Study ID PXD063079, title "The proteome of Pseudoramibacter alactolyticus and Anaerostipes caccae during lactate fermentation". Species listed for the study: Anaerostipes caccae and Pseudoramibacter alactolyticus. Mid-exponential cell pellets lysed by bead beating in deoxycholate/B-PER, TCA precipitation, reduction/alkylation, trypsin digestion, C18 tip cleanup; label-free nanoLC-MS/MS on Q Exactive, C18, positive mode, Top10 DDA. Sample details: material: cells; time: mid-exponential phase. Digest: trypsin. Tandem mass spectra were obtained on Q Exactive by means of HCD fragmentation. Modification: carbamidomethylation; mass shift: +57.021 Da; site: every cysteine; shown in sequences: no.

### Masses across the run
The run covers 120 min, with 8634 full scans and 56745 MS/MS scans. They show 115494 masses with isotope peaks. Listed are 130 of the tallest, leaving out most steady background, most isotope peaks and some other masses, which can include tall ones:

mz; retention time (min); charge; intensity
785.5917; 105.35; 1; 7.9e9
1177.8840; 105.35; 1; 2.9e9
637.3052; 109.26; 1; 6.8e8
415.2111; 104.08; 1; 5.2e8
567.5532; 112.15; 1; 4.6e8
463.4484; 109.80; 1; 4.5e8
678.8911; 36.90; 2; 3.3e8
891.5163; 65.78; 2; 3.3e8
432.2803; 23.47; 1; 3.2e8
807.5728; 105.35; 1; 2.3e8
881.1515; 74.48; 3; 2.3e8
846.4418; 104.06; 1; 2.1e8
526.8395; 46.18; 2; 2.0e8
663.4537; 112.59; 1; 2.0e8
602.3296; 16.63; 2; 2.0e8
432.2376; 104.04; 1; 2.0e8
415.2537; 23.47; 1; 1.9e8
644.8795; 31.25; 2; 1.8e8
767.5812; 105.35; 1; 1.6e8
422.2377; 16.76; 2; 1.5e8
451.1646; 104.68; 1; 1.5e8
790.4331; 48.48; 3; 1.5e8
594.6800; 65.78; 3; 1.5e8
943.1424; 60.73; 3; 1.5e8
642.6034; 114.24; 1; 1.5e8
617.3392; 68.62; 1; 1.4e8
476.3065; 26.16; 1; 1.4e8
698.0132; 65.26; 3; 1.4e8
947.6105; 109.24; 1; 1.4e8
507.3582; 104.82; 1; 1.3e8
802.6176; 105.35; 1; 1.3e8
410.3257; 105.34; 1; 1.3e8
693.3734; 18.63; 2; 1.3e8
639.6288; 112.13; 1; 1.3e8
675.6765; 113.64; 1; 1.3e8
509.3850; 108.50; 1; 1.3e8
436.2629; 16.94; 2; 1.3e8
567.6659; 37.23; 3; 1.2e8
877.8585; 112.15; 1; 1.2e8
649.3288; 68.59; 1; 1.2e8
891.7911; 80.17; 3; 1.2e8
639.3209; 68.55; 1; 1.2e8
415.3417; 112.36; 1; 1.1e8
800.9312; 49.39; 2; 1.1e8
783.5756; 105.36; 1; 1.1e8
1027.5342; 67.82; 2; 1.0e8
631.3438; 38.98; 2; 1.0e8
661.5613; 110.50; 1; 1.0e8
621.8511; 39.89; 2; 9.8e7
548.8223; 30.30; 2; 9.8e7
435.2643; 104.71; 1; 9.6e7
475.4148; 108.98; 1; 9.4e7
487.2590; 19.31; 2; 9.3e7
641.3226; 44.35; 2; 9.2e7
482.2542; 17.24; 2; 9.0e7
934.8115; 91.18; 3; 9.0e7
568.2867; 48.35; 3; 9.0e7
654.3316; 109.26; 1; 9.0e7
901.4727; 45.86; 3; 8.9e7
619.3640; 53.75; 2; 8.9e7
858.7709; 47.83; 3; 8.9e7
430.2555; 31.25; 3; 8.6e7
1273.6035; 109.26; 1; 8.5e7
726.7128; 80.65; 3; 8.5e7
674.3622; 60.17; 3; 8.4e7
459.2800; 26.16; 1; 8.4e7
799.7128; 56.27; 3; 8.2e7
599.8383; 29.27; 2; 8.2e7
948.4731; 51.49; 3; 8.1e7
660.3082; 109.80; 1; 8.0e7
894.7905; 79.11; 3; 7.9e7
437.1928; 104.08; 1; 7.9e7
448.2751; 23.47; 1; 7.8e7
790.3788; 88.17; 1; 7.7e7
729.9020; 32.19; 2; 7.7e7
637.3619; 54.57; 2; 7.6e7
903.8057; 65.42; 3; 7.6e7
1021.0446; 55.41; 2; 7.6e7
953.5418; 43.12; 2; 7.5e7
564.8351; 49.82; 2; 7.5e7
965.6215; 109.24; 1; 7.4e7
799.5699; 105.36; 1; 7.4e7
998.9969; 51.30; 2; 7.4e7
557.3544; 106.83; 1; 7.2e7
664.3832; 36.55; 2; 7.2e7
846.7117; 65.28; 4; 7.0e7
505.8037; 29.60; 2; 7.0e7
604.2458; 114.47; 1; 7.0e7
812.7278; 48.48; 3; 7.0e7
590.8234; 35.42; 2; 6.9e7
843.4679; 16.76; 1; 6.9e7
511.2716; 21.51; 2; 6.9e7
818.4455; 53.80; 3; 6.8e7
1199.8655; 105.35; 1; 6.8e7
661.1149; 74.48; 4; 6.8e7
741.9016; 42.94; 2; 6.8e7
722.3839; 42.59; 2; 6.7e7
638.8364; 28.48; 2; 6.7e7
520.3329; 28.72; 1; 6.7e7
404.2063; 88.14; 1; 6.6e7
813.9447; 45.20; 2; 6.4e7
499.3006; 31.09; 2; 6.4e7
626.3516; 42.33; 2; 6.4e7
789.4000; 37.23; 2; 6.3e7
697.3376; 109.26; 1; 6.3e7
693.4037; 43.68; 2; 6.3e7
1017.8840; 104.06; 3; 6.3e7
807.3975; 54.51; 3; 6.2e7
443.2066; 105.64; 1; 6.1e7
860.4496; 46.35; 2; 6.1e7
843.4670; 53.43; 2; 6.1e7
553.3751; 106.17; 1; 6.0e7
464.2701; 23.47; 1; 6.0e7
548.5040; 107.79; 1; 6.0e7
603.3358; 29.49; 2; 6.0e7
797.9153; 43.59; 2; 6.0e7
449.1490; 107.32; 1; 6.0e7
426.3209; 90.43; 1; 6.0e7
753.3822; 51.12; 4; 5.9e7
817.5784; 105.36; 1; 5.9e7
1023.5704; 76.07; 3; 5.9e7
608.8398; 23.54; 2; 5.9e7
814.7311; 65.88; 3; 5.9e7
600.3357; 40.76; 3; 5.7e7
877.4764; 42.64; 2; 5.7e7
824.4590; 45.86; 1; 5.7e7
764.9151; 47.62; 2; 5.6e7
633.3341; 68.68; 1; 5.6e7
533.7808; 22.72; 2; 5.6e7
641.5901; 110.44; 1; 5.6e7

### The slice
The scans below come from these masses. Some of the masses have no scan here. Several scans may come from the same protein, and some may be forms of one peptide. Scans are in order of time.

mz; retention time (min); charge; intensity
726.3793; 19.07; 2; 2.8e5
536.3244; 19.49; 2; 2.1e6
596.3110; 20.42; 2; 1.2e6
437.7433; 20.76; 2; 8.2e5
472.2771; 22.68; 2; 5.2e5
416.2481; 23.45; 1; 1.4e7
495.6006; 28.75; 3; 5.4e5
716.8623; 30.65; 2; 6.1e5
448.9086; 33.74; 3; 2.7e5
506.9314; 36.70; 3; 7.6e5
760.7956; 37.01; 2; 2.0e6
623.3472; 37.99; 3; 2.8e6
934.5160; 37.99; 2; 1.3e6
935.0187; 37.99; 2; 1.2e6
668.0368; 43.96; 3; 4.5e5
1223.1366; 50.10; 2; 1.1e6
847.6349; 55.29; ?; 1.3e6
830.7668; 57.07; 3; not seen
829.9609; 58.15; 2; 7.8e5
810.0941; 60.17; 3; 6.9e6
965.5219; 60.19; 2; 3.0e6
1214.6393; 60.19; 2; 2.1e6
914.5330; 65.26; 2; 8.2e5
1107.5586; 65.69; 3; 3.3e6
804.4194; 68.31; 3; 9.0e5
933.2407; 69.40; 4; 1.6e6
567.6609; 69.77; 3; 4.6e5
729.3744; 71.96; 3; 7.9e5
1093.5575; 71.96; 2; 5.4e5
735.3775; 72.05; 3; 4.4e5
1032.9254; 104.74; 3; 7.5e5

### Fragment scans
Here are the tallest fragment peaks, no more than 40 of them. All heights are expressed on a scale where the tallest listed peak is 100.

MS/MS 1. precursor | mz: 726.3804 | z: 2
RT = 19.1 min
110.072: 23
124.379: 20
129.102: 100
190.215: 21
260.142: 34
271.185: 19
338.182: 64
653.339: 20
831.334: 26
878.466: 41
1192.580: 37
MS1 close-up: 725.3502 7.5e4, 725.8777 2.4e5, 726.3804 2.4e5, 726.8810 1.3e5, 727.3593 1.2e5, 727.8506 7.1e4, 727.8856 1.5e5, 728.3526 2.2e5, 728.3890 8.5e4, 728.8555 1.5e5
Putative peptide: MKNAQGAVVVDYR as its M+1 isotope
Probability correct: 0.75
Runners-up: MKN[Deamidated]AQGAVVVDYR, 0.10
Protein: Large ribosomal subunit protein uL10 (rplJ, E6MHS9)
Ions assigned, taking the likeliest candidate:
b2: 260.142
y2: 338.182
y8: 878.466

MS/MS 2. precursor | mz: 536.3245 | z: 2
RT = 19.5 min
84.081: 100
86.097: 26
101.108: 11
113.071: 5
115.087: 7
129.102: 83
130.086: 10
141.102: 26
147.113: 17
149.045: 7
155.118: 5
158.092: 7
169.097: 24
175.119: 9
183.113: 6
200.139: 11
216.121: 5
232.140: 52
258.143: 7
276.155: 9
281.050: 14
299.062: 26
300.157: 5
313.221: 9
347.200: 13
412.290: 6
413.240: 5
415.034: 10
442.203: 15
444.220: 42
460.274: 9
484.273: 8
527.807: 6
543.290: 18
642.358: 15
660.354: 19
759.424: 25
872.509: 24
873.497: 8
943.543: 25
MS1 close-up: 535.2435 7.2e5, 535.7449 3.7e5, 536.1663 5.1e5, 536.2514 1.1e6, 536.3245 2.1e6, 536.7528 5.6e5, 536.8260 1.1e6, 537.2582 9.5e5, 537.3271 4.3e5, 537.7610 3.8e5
Putative peptide: KAIVAEIAEK
Probability correct: 0.99
Runners-up: none
Protein: Large ribosomal subunit protein uL10 (rplJ, E6MHS9)
Ions assigned:
K-NH3 immonium: 84.081
L/I immonium: 86.097
a1: 101.108
y1-H2O: 129.102
y1-NH3: 130.086
y1: 147.113
b2-NH3: 183.113
b2: 200.139
y2-H2O: 258.143
y2: 276.155
internal VAE: 300.157
b3: 313.221
b4: 412.290
internal IVAE: 413.240
y4: 460.274
precursor-NH3++: 527.807
y6: 660.354
y7: 759.424
y8: 872.509
y9: 943.543

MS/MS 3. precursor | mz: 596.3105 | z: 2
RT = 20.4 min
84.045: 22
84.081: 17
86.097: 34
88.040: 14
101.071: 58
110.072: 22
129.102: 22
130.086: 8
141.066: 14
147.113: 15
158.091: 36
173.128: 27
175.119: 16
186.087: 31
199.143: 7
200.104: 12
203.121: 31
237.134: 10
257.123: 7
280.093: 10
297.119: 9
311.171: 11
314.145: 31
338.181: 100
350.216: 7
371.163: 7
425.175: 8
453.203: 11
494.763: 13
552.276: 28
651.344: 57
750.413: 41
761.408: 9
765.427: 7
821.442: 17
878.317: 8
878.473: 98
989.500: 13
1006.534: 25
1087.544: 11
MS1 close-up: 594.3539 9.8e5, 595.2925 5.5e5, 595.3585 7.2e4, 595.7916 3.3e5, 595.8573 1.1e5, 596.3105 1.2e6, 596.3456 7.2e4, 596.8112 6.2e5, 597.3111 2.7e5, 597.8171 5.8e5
Putative peptide: NAQGAVVVDYR
Probability correct: 0.99
Runners-up: none
Protein: Large ribosomal subunit protein uL10 (rplJ, E6MHS9)
Ions assigned:
Q-NH3 immonium: 84.045
D immonium: 88.040
Q immonium: 101.071
a2: 158.091
y1: 175.119
b2: 186.087
internal VV: 199.143
internal AQ: 200.104
internal AQG: 257.123
b3-NH3: 297.119
b3: 314.145
y2: 338.181
b4: 371.163
b5-NH3: 425.175
y9-H2O++: 494.763
y4: 552.276
y5: 651.344
y6: 750.413
y7: 821.442
y8: 878.473
y9-NH3: 989.500
y9: 1006.534

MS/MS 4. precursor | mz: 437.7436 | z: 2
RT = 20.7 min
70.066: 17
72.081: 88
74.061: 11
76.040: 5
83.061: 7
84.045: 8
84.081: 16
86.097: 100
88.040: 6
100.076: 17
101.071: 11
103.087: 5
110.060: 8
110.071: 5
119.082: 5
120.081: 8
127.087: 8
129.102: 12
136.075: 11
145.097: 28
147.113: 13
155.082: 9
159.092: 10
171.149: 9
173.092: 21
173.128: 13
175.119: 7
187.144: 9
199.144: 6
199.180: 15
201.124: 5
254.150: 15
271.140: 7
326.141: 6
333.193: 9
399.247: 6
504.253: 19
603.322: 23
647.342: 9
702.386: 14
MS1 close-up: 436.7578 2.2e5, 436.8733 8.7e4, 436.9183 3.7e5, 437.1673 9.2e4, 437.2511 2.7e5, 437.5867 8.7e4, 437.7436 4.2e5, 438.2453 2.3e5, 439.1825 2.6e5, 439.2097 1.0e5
Putative peptide: ATVVGNWK
Probability correct: 0.99
Runners-up: none
Protein: L-lactate permease (HMP0721_1532, E6MHP7)
Ions assigned:
V immonium: 72.081
T immonium: 74.061
K-NH3 immonium: 84.081
y1-H2O: 129.102
a2: 145.097
y1: 147.113
b2-H2O: 155.082
W immonium: 159.092
internal VV-CO: 171.149
b2: 173.092
internal TV-CO: 173.128
internal VV: 199.144
internal TV: 201.124
b3-H2O: 254.150
internal VGN: 271.140
y2: 333.193
y4: 504.253
y5: 603.322
y6: 702.386

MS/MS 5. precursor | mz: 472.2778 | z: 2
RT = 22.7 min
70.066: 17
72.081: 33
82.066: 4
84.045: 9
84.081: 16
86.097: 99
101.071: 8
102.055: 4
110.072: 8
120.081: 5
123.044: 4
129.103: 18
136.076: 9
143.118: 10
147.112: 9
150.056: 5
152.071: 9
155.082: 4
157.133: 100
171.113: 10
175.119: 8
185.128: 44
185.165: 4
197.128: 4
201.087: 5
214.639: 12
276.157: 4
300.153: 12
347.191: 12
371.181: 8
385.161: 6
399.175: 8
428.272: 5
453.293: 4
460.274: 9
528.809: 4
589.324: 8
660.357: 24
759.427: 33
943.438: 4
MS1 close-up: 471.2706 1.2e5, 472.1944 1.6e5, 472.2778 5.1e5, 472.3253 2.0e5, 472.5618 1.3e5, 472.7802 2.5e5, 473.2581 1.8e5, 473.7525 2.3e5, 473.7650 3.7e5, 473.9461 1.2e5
Compared with scan 2, this peptide measures about 128.09 Da lighter. The peaks in common include scan 2's y1, y2, y4, y6 and y7. Shifted by that mass: scan 2's b3 to 185.128 (b2 here).
Putative peptide: AIVAEIAEK
Probability correct: 0.99
Runners-up: none
Protein: Large ribosomal subunit protein uL10 (rplJ, E6MHS9)
Ions assigned:
V immonium: 72.081
E-H2O immonium: 84.045
K-NH3 immonium: 84.081
L/I immonium: 86.097
E immonium: 102.055
y1-H2O: 129.103
internal VA-CO: 143.118
y1: 147.112
a2: 157.133
internal VA: 171.113
b2: 185.128
internal AE: 201.087
y2: 276.157
internal VAE: 300.153
y3: 347.191
y4: 460.274
y5: 589.324
y6: 660.357
y7: 759.427

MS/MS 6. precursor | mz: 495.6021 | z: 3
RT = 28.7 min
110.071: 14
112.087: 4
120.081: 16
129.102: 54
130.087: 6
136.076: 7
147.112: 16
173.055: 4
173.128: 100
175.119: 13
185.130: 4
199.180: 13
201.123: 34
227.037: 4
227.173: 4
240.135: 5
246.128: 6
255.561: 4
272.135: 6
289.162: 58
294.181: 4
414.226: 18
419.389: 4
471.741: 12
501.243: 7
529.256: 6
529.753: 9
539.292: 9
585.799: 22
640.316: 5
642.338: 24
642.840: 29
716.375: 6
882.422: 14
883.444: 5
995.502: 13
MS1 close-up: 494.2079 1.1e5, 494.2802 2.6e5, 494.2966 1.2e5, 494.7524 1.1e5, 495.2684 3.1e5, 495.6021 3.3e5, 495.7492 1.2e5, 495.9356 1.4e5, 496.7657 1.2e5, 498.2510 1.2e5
Putative peptide: SLILDDGIRPDNR as its M+1 isotope
Probability correct: 0.99
Runners-up: none
Protein: Polyribonucleotide nucleotidyltransferase (pnp, E6MFH3)
Ions assigned:
R-NH3 immonium: 112.087
internal DG: 173.055
a2: 173.128
y1: 175.119
internal LI-CO: 199.180
b2: 201.123
internal LI: 227.173
y2-NH3: 272.135
y2: 289.162
y7++: 414.226
y8++: 471.741
y4: 501.243
y9++: 529.256
y9++ M+1: 529.753
y10++: 585.799
y5-NH3: 640.316
y11++: 642.338
y11++ M+1: 642.840

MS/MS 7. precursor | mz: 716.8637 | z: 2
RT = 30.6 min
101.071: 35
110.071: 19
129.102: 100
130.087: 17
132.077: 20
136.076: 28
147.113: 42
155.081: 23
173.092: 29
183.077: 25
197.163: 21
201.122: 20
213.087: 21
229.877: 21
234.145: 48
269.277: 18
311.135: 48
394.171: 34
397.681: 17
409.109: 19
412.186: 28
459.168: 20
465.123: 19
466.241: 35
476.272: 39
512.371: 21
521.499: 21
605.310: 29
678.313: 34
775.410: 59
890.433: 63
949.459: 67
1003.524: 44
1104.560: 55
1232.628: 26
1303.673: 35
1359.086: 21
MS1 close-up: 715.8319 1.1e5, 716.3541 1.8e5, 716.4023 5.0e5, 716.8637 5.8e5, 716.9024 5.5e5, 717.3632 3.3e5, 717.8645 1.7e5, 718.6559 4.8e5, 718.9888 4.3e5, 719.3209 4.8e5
Putative peptide: EAQTLDGLELESK
Probability correct: 0.99
Runners-up: none
Protein: Polyribonucleotide nucleotidyltransferase (pnp, E6MFH3)
Ions assigned:
Q immonium: 101.071
y1-H2O: 129.102
y1-NH3: 130.087
y1: 147.113
a2: 173.092
b2-H2O: 183.077
y2: 234.145
b3-H2O: 311.135
b4-H2O: 412.186
y4: 476.272
y5: 605.310
y7: 775.410
y8: 890.433
y9: 1003.524
y10: 1104.560
y11: 1232.628
y12: 1303.673

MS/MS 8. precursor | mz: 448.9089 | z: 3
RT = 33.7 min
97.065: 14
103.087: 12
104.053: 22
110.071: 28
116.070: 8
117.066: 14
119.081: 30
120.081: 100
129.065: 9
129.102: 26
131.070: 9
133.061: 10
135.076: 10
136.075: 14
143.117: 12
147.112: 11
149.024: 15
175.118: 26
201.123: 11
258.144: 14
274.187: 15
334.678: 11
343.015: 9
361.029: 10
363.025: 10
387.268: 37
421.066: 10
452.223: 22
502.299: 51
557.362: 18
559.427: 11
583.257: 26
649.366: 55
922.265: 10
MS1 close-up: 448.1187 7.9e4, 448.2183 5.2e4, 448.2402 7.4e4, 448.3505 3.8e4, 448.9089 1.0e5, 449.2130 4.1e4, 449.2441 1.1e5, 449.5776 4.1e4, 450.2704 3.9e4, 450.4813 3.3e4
Putative peptide: KAHDMIFDIVR
Probability correct: 0.99
Runners-up: none
Protein: Polyribonucleotide nucleotidyltransferase (pnp, E6MFH3)
Ions assigned:
M immonium: 104.053
H immonium: 110.071
F immonium: 120.081
y1: 175.118
y2: 274.187
y3: 387.268
b4: 452.223
y4: 502.299
b5: 583.257
y5: 649.366

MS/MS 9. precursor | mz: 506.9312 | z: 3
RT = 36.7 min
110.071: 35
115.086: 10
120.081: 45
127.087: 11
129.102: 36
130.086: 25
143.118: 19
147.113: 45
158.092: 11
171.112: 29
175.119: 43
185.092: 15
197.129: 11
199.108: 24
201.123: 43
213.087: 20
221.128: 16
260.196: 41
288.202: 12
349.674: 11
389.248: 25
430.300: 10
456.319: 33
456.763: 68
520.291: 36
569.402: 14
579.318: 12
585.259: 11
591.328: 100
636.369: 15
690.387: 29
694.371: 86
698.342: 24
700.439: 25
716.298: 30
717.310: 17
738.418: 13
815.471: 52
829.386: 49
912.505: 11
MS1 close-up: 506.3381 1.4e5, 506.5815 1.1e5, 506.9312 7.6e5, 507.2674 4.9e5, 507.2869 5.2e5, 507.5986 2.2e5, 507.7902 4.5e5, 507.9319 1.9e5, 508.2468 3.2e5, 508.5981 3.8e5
Putative peptide: MPSRDELVAMTLR
Probability correct: 0.99
Runners-up: none
Protein: Large ribosomal subunit protein uL10 (rplJ, E6MHS9)
Ions assigned:
y1-NH3: 158.092
y1: 175.119
y2: 288.202
y3: 389.248
y4: 520.291
internal PSRDE: 585.259
y5: 591.328
y6: 690.387
y12++: 694.371
internal PSRDEL: 698.342
b6: 716.298
b7: 829.386

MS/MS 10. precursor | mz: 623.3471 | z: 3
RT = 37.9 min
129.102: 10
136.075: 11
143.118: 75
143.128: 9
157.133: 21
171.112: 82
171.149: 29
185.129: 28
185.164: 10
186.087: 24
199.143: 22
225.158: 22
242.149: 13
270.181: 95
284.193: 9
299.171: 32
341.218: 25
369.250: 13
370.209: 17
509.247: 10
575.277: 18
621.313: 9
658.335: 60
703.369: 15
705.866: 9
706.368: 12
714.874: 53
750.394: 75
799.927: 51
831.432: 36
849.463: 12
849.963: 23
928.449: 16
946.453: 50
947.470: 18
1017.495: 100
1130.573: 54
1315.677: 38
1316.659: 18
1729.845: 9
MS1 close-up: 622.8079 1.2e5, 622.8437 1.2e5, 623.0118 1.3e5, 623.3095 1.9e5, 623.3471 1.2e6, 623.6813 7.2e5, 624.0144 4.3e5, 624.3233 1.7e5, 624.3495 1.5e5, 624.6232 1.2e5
Putative peptide: GLVVALGQIADQKREEAA
Probability correct: 0.99
Runners-up: none
Protein: Large ribosomal subunit protein uL10 (rplJ, E6MHS9)
Ions assigned:
a2: 143.118
internal AL-CO: 157.133
b2: 171.112
internal VV-CO: 171.149
internal AL: 185.129
internal GQ: 186.087
internal VV: 199.143
internal QI: 242.149
b3: 270.181
internal LGQ: 299.171
internal VALG: 341.218
b4: 369.250
internal ALGQ: 370.209
y9++: 509.247
y5: 575.277
y11-NH3++: 621.313
y12++: 658.335
y6: 703.369
y13-H2O++: 705.866
y13-NH3++: 706.368
y13++: 714.874
y14++: 750.394
y15++: 799.927
y7: 831.432
y16++: 849.463
y16++ M+1: 849.963
y8-H2O: 928.449
y8: 946.453
y9: 1017.495
y10: 1130.573

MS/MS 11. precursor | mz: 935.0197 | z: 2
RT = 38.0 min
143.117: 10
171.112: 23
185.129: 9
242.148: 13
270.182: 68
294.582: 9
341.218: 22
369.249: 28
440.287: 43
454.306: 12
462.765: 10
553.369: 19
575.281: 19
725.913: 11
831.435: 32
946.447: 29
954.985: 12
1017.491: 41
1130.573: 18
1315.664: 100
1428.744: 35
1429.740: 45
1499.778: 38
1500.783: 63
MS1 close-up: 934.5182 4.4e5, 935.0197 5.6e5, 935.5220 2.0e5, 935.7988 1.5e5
Putative peptide: GLVVALGQIADQKREEAA as its M+1 isotope
Probability correct: 0.99
Runners-up: none
Protein: Large ribosomal subunit protein uL10 (rplJ, E6MHS9)
Ions assigned:
a2: 143.117
b2: 171.112
internal AL: 185.129
internal QI: 242.148
b3: 270.182
internal VALG: 341.218
b4: 369.249
b5: 440.287
b6: 553.369
y5: 575.281
y7: 831.435
y8: 946.447
y9: 1017.491
y10: 1130.573
y12: 1315.664
y13: 1428.744
y13 M+1: 1429.740
y14: 1499.778
y14 M+1: 1500.783

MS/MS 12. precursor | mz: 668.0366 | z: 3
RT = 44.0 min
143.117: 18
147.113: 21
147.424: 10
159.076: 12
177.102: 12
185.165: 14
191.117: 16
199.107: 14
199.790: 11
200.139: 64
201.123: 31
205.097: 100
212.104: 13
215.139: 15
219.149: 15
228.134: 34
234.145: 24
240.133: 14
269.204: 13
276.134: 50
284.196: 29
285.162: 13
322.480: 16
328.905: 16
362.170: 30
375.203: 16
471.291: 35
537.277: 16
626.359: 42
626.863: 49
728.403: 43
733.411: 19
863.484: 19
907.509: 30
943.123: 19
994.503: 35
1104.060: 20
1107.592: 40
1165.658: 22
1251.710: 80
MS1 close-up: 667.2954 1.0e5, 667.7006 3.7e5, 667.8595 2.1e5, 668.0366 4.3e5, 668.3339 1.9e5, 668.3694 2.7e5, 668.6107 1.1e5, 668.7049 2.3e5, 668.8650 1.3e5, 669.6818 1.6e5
Putative peptide: FGAFVDIPGSKDGLIHISK as its M+1 isotope
Probability correct: 0.80
Runners-up: none
Protein: Polyribonucleotide nucleotidyltransferase (pnp, E6MFH3), if the peptide is right
Ions assigned:
y1: 147.113
a2: 177.102
b2: 205.097
y2: 234.145
b3: 276.134
internal GLI: 284.196
internal FVD: 362.170
internal GAFV: 375.203
y12++: 626.359
y12++ M+1: 626.863
y16++: 863.484
y12: 1251.710

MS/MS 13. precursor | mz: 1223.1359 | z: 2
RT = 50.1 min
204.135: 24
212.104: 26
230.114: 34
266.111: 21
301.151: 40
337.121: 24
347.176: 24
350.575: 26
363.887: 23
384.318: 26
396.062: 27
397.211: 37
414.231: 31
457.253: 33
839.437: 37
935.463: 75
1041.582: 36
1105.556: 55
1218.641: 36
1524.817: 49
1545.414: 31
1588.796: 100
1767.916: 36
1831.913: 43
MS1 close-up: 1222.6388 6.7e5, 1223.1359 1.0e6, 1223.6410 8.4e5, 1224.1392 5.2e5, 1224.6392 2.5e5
Putative peptide: QTAISIGANPSWLAVANTM[Oxidation]GAGIGK as its M+1 isotope
Probability correct: 0.60
Runners-up: QTAISIGAN[Deamidated]PSWLAVANTM[Oxidation]GAGIGK, 0.25
Protein: L-lactate permease (HMP0721_1532, E6MHP7)
Ions assigned, taking the likeliest candidate:
y2: 204.135
b2-H2O: 212.104
b2: 230.114
b3: 301.151
b4-NH3: 397.211
b4: 414.231
b9-NH3: 839.437
y10: 935.463
y12: 1105.556
y13: 1218.641
y16-CH4SO: 1524.817
y16: 1588.796

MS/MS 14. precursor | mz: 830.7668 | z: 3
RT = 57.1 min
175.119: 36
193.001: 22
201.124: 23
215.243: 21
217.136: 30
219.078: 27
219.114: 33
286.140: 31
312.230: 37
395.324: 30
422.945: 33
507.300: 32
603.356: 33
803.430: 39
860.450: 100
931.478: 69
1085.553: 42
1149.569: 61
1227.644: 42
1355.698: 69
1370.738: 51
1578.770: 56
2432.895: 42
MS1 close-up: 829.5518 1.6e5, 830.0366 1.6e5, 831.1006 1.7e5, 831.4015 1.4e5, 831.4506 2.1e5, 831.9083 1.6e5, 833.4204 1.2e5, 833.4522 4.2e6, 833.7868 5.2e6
Putative peptide: MISPQGIAIGTSAIAM[Oxidation]AGAESEVLR as its M+1 isotope
Probability correct: 0.90
Runners-up: none
Protein: L-lactate permease (HMP0721_1532, E6MHP7)
Ions assigned:
y1: 175.119
internal IS: 201.124
a2: 217.136
internal AM[Oxidation]: 219.078
y5: 603.356
y7: 803.430
y8: 860.450
y9: 931.478
y11: 1149.569
b13: 1227.644
y16: 1578.770

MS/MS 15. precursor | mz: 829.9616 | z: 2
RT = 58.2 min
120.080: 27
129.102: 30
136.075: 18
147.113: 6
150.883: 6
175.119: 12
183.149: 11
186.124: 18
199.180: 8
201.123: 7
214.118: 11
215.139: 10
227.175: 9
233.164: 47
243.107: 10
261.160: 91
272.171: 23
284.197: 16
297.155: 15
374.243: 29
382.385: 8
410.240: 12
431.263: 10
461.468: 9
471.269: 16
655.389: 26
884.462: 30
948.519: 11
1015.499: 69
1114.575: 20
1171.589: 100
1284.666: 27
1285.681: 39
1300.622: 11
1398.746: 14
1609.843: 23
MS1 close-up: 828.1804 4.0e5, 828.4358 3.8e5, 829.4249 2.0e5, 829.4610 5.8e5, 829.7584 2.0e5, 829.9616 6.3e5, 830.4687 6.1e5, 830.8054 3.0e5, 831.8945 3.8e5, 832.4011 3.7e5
Putative peptide: LFILGVMNDAIAQPR as its M+1 isotope
Probability correct: 0.99
Runners-up: none
Protein: Polyribonucleotide nucleotidyltransferase (pnp, E6MFH3)
Ions assigned:
F immonium: 120.080
y1: 175.119
internal IL-CO: 199.180
internal IL: 227.175
a2: 233.164
b2: 261.160
y2: 272.171
internal ILG: 284.197
internal AQP: 297.155
b3: 374.243
internal IAQP: 410.240
internal FILG: 431.263
y4: 471.269
y6: 655.389
y8: 884.462
y9: 1015.499
y10: 1114.575
y11: 1171.589
y12: 1284.666

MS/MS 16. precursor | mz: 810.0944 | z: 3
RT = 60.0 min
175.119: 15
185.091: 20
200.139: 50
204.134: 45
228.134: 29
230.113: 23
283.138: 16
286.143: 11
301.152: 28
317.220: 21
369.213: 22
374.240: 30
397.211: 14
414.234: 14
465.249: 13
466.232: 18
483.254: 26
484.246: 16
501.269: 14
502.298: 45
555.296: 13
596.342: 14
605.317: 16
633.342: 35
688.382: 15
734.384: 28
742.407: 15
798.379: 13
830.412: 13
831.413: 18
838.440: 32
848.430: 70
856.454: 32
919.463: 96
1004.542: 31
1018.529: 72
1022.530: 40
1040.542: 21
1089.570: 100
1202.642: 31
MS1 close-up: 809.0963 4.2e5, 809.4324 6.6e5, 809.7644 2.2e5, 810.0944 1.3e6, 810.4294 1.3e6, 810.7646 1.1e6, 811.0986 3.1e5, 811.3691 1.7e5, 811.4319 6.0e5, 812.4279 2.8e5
Putative peptide: QTAISIGANPSWLAVANTMGAGIGK
Probability correct: 0.99
Runners-up: none
Protein: L-lactate permease (HMP0721_1532, E6MHP7)
Ions assigned:
internal PS: 185.091
y2: 204.134
internal GIG: 228.134
b2: 230.113
b3-H2O: 283.138
b3: 301.152
y3: 317.220
y4: 374.240
b4-NH3: 397.211
b4: 414.234
b5-H2O: 483.254
b5-NH3: 484.246
b5: 501.269
y6: 502.298
internal PSWLA: 555.296
b6-H2O: 596.342
y7: 633.342
y8: 734.384
b8: 742.407
y9-H2O: 830.412
y9-NH3: 831.413
b9-H2O: 838.440
y9: 848.430
b9: 856.454
y10: 919.463
y11: 1018.529
b11-H2O: 1022.530
b11: 1040.542
y12: 1089.570
y13: 1202.642

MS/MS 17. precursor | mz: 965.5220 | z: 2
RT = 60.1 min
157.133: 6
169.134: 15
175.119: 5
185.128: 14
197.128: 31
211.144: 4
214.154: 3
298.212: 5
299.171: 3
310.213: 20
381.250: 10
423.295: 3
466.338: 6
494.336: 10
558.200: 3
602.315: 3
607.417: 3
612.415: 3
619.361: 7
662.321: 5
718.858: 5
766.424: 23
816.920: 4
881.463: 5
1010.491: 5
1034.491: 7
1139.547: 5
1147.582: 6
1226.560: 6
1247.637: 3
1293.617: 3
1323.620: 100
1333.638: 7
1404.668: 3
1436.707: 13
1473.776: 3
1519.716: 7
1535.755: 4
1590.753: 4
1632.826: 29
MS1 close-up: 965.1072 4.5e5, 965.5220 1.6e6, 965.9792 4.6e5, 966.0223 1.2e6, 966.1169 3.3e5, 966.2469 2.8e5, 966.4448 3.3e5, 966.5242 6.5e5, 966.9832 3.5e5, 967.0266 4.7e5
Putative peptide: ALLPVLPSEEDFPYAIR
Probability correct: 0.99
Runners-up: none
Protein: Polyribonucleotide nucleotidyltransferase (pnp, E6MFH3)
Ions assigned:
a2: 157.133
internal PV-CO: 169.134
y1: 175.119
b2: 185.128
internal PV: 197.128
internal LP: 211.144
b3: 298.212
internal LPV: 310.213
internal LLPV: 423.295
a5: 466.338
b5: 494.336
internal PSEED: 558.200
b6: 607.417
y5: 619.361
y11++: 662.321
y12++: 718.858
y6: 766.424
y14++: 816.920
y7: 881.463
y8: 1010.491
y9: 1139.547
y10: 1226.560
y11: 1323.620
y12: 1436.707
y13: 1535.755
y14: 1632.826

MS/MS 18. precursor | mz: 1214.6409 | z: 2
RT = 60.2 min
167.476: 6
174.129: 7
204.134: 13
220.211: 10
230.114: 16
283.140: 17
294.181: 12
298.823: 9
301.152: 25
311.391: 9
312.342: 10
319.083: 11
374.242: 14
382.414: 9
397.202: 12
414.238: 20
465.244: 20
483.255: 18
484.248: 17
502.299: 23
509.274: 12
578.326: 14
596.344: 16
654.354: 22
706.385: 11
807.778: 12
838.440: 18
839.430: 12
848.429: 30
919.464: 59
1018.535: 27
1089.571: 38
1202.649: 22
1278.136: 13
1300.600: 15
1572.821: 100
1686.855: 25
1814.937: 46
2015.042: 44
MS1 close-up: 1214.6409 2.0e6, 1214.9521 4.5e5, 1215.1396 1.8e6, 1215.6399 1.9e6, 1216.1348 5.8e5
Same neutral mass as scan 16, at another charge and at about the same time. The peaks in common include scan 16's y2, y4, y6, y9, y10, y11, y12 and y13.
Putative peptide: QTAISIGANPSWLAVANTMGAGIGK
Probability correct: 0.99
Runners-up: none
Protein: L-lactate permease (HMP0721_1532, E6MHP7)
Ions assigned:
y2: 204.134
b2: 230.114
b3-H2O: 283.140
b3: 301.152
y4: 374.242
b4: 414.238
b5-H2O: 483.255
y6: 502.299
b6-H2O: 596.344
b9-H2O: 838.440
b9-NH3: 839.430
y9: 848.429
y10: 919.464
y11: 1018.535
y12: 1089.571
y13: 1202.649
y16: 1572.821
y17: 1686.855
y19: 1814.937
y21: 2015.042

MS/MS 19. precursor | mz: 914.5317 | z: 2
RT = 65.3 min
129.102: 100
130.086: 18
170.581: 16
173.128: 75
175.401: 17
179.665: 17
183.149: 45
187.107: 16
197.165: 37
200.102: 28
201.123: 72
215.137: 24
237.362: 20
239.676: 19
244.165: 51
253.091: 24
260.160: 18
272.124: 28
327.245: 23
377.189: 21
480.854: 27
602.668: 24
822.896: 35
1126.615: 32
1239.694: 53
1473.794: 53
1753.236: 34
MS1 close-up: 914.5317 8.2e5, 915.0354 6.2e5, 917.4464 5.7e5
Putative peptide: KIISFIDQIVAEVGAPK
Probability correct: 0.90
Runners-up: none
Protein: Polyribonucleotide nucleotidyltransferase (pnp, E6MFH3)
Ions assigned:
y1-H2O: 129.102
y1-NH3: 130.086
y2: 244.165
y11: 1126.615
y12: 1239.694
y14: 1473.794

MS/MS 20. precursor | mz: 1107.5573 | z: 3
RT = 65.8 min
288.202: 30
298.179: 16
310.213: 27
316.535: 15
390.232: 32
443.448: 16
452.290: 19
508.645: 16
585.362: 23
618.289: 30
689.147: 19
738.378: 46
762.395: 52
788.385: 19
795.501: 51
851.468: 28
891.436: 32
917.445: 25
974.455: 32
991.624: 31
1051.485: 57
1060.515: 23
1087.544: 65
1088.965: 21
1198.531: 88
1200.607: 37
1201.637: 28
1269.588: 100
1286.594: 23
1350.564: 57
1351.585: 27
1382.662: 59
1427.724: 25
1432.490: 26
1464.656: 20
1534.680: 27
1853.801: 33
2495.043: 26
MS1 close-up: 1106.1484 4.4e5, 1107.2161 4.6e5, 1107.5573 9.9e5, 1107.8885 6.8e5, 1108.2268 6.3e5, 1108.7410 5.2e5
Putative peptide: FAAQEAGLEGLLPSLTGPNAIAFCESDAVATAK as its M+1 isotope
Probability correct: 0.90
Runners-up: none
Protein: Large ribosomal subunit protein uL10 (rplJ, E6MHS9)
Ions assigned:
y4: 390.232
b6: 618.289
y8: 762.395
b8: 788.385
y9: 891.436
b9: 917.445
b10: 974.455
y10: 1051.485
y21++: 1060.515
b11: 1087.544
y11: 1198.531
b12: 1200.607
y12: 1269.588
y13: 1382.662

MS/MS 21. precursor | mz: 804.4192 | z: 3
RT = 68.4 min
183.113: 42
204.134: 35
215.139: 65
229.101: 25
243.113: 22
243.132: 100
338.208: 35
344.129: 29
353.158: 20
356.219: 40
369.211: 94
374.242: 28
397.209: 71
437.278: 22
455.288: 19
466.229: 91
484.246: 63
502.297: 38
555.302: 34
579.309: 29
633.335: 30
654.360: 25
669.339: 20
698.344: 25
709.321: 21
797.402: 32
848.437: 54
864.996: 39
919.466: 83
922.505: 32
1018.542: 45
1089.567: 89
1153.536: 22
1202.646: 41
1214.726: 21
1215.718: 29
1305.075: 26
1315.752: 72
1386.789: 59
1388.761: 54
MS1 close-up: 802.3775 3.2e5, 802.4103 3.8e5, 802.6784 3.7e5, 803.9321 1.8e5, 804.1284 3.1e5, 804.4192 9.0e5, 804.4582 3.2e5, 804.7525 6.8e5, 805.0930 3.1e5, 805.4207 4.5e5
Relative to scan 16, the neutral mass is about 17.03 Da lighter. The peaks in common include scan 16's y4, y6, y7, y9, y10, y11, y12 and y13. Shifted by that mass: scan 16's b4 to 397.209, b5 to 484.246.
Putative peptide: [Gln->pyro-Glu]-QTAISIGANPSWLAVANTMGAGIGK
Probability correct: 0.99
Runners-up: none
Protein: L-lactate permease (HMP0721_1532, E6MHP7)
Ions assigned:
y2: 204.134
a4: 369.211
y4: 374.242
b4: 397.209
b5-H2O: 466.229
b5: 484.246
y6: 502.297
b6-H2O: 579.309
y7: 633.335
internal PSWLAV: 654.360
y9: 848.437
y10: 919.466
y11: 1018.542
y12: 1089.567
y13: 1202.646
y14: 1388.761

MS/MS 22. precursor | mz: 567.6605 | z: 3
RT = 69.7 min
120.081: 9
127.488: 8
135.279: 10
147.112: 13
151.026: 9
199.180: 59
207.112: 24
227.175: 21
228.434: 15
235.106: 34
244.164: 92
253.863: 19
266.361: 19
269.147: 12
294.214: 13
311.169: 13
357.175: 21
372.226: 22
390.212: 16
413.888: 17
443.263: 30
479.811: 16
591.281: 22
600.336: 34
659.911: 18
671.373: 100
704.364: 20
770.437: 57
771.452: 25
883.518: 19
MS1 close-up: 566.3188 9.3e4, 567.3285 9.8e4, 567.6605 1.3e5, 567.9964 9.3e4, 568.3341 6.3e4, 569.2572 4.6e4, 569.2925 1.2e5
Putative peptide: IISFIDQIVAEVGAPK as its M+1 isotope
Probability correct: 0.99
Runners-up: none
Protein: Polyribonucleotide nucleotidyltransferase (pnp, E6MFH3)
Ions assigned:
F immonium: 120.081
y1: 147.112
a2: 199.180
internal SF-CO: 207.112
b2: 227.175
internal SF: 235.106
y2: 244.164
internal IDQ: 357.175
y4: 372.226
b4-H2O: 443.263
y6: 600.336
y7: 671.373
y8: 770.437
y9: 883.518

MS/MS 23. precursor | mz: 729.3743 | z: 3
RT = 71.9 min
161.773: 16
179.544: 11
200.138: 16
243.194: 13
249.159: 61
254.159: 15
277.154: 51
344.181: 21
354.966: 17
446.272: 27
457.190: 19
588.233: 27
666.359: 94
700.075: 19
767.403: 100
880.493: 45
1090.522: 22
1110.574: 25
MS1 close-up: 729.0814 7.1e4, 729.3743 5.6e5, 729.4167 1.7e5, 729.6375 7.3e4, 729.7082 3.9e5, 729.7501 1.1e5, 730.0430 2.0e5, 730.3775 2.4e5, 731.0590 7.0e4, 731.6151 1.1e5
Putative peptide: LYLPTEEMVTEITGYIGTR
Probability correct: 0.90
Runners-up: none
Protein: Polyribonucleotide nucleotidyltransferase (pnp, E6MFH3)
Ions assigned:
a2: 249.159
b2: 277.154
internal TEI: 344.181
y4: 446.272
internal PTEE: 457.190
internal PTEEM: 588.233
y6: 666.359
y7: 767.403
y8: 880.493
y10: 1110.574

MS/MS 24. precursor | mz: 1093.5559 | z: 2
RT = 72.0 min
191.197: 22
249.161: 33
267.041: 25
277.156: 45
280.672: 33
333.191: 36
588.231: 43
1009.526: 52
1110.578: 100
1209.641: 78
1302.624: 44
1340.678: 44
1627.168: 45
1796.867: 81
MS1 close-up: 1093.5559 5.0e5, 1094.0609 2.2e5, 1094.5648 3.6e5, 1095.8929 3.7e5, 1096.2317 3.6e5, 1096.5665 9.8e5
Putative peptide: LYLPTEEMVTEITGYIGTR
Probability correct: 0.90
Runners-up: none
Protein: Polyribonucleotide nucleotidyltransferase (pnp, E6MFH3)
Ions assigned:
a2: 249.161
b2: 277.156
y3: 333.191
internal PTEEM: 588.231
y9: 1009.526
y10: 1110.578
y11: 1209.641
y12: 1340.678
y16: 1796.867

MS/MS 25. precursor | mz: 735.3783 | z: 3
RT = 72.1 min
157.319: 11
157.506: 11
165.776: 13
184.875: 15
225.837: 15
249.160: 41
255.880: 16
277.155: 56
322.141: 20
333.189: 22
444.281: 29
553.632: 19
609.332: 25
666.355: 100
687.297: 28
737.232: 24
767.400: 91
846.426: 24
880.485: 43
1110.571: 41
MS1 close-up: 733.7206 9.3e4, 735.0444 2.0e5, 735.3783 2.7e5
Putative peptide: LYLPTEEM[Oxidation]VTEITGYIGTR as its M+2 isotope
Probability correct: 0.85
Runners-up: none
Protein: Polyribonucleotide nucleotidyltransferase (pnp, E6MFH3)
Ions assigned:
a2: 249.160
b2: 277.155
internal TGY: 322.141
y3: 333.189
y5: 609.332
y6: 666.355
y7: 767.400
b7: 846.426
y8: 880.485
y10: 1110.571

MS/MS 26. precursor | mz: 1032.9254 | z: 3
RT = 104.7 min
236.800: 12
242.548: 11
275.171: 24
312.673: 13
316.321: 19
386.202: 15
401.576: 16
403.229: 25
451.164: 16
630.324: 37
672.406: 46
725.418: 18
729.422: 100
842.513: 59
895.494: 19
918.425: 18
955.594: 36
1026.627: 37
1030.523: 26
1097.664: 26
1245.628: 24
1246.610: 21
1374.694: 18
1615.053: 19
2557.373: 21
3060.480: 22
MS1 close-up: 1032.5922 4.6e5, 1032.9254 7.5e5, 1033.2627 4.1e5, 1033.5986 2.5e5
Putative peptide: GASPLGFTWINTPGIIIFIAAIIGGLVQGAK as its M+1 isotope
Probability correct: 0.70
Runners-up: GASPLGFTWIN[Deamidated]TPGIIIFIAAIIGGLVQGAK, 0.20
Protein: L-lactate permease (HMP0721_1532, E6MHP7)
Ions assigned, taking the likeliest candidate:
y3: 275.171
y4-NH3: 386.202
y4: 403.229
b7: 630.324
y7: 672.406
y8: 729.422
y9: 842.513
y10: 955.594
y11: 1026.627
b10: 1030.523
y12: 1097.664
b12: 1245.628

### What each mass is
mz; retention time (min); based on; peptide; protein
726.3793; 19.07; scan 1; MKNAQGAVVVDYR as its M+1 isotope (uncertain); rplJ
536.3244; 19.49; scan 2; KAIVAEIAEK; rplJ
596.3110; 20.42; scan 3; NAQGAVVVDYR; rplJ
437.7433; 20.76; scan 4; ATVVGNWK; L-lactate permease (E6MHP7)
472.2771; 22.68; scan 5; AIVAEIAEK; rplJ
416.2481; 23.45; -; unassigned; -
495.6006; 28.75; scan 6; SLILDDGIRPDNR as its M+1 isotope; pnp
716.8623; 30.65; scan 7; EAQTLDGLELESK; pnp
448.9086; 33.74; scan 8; KAHDMIFDIVR; pnp
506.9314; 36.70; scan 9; MPSRDELVAMTLR; rplJ
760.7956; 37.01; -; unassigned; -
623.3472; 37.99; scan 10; GLVVALGQIADQKREEAA; rplJ
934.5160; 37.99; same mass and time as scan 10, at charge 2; GLVVALGQIADQKREEAA; rplJ
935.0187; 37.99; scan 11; GLVVALGQIADQKREEAA as its M+1 isotope; rplJ
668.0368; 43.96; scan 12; FGAFVDIPGSKDGLIHISK as its M+1 isotope (uncertain); pnp, if the peptide is right
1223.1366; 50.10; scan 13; QTAISIGANPSWLAVANTM[Oxidation]GAGIGK as its M+1 isotope (uncertain); L-lactate permease (E6MHP7)
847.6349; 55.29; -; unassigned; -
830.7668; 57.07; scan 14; MISPQGIAIGTSAIAM[Oxidation]AGAESEVLR as its M+1 isotope; L-lactate permease (E6MHP7)
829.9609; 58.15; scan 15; LFILGVMNDAIAQPR as its M+1 isotope; pnp
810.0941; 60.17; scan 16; QTAISIGANPSWLAVANTMGAGIGK; L-lactate permease (E6MHP7)
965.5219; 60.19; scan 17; ALLPVLPSEEDFPYAIR; pnp
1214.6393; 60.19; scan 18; QTAISIGANPSWLAVANTMGAGIGK; L-lactate permease (E6MHP7)
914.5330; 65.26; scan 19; KIISFIDQIVAEVGAPK; pnp
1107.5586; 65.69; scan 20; FAAQEAGLEGLLPSLTGPNAIAFCESDAVATAK as its M+1 isotope; rplJ
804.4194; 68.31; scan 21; [Gln->pyro-Glu]-QTAISIGANPSWLAVANTMGAGIGK; L-lactate permease (E6MHP7)
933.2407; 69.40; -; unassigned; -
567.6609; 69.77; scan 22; IISFIDQIVAEVGAPK as its M+1 isotope; pnp
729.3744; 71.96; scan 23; LYLPTEEMVTEITGYIGTR; pnp
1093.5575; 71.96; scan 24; LYLPTEEMVTEITGYIGTR; pnp
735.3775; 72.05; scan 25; LYLPTEEM[Oxidation]VTEITGYIGTR as its M+2 isotope; pnp
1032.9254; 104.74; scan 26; GASPLGFTWINTPGIIIFIAAIIGGLVQGAK as its M+1 isotope (uncertain); L-lactate permease (E6MHP7)

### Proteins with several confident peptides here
- Scans 1, 2, 3, 5, 9, 10, 11 and 20: 7 peptides of Large ribosomal subunit protein uL10 (rplJ, E6MHS9). These scans cover residues 8-30, 61-93, 128-140 and 159-176 of its 176 residues.
- Scans 4, 13, 14, 16, 18, 21 and 26: 4 peptides of L-lactate permease (HMP0721_1532, E6MHP7). These scans cover residues 327-357, 367-374 and 441-490 of its 517 residues.
- Scans 6, 7, 8, 15, 17, 19, 22, 23, 24 and 25: 8 peptides of Polyribonucleotide nucleotidyltransferase (pnp, E6MFH3). These scans cover residues 211-227, 232-250, 303-315, 357-369, 406-422, 527-541 and 603-613 of its 693 residues. Scan 12 may belong here too.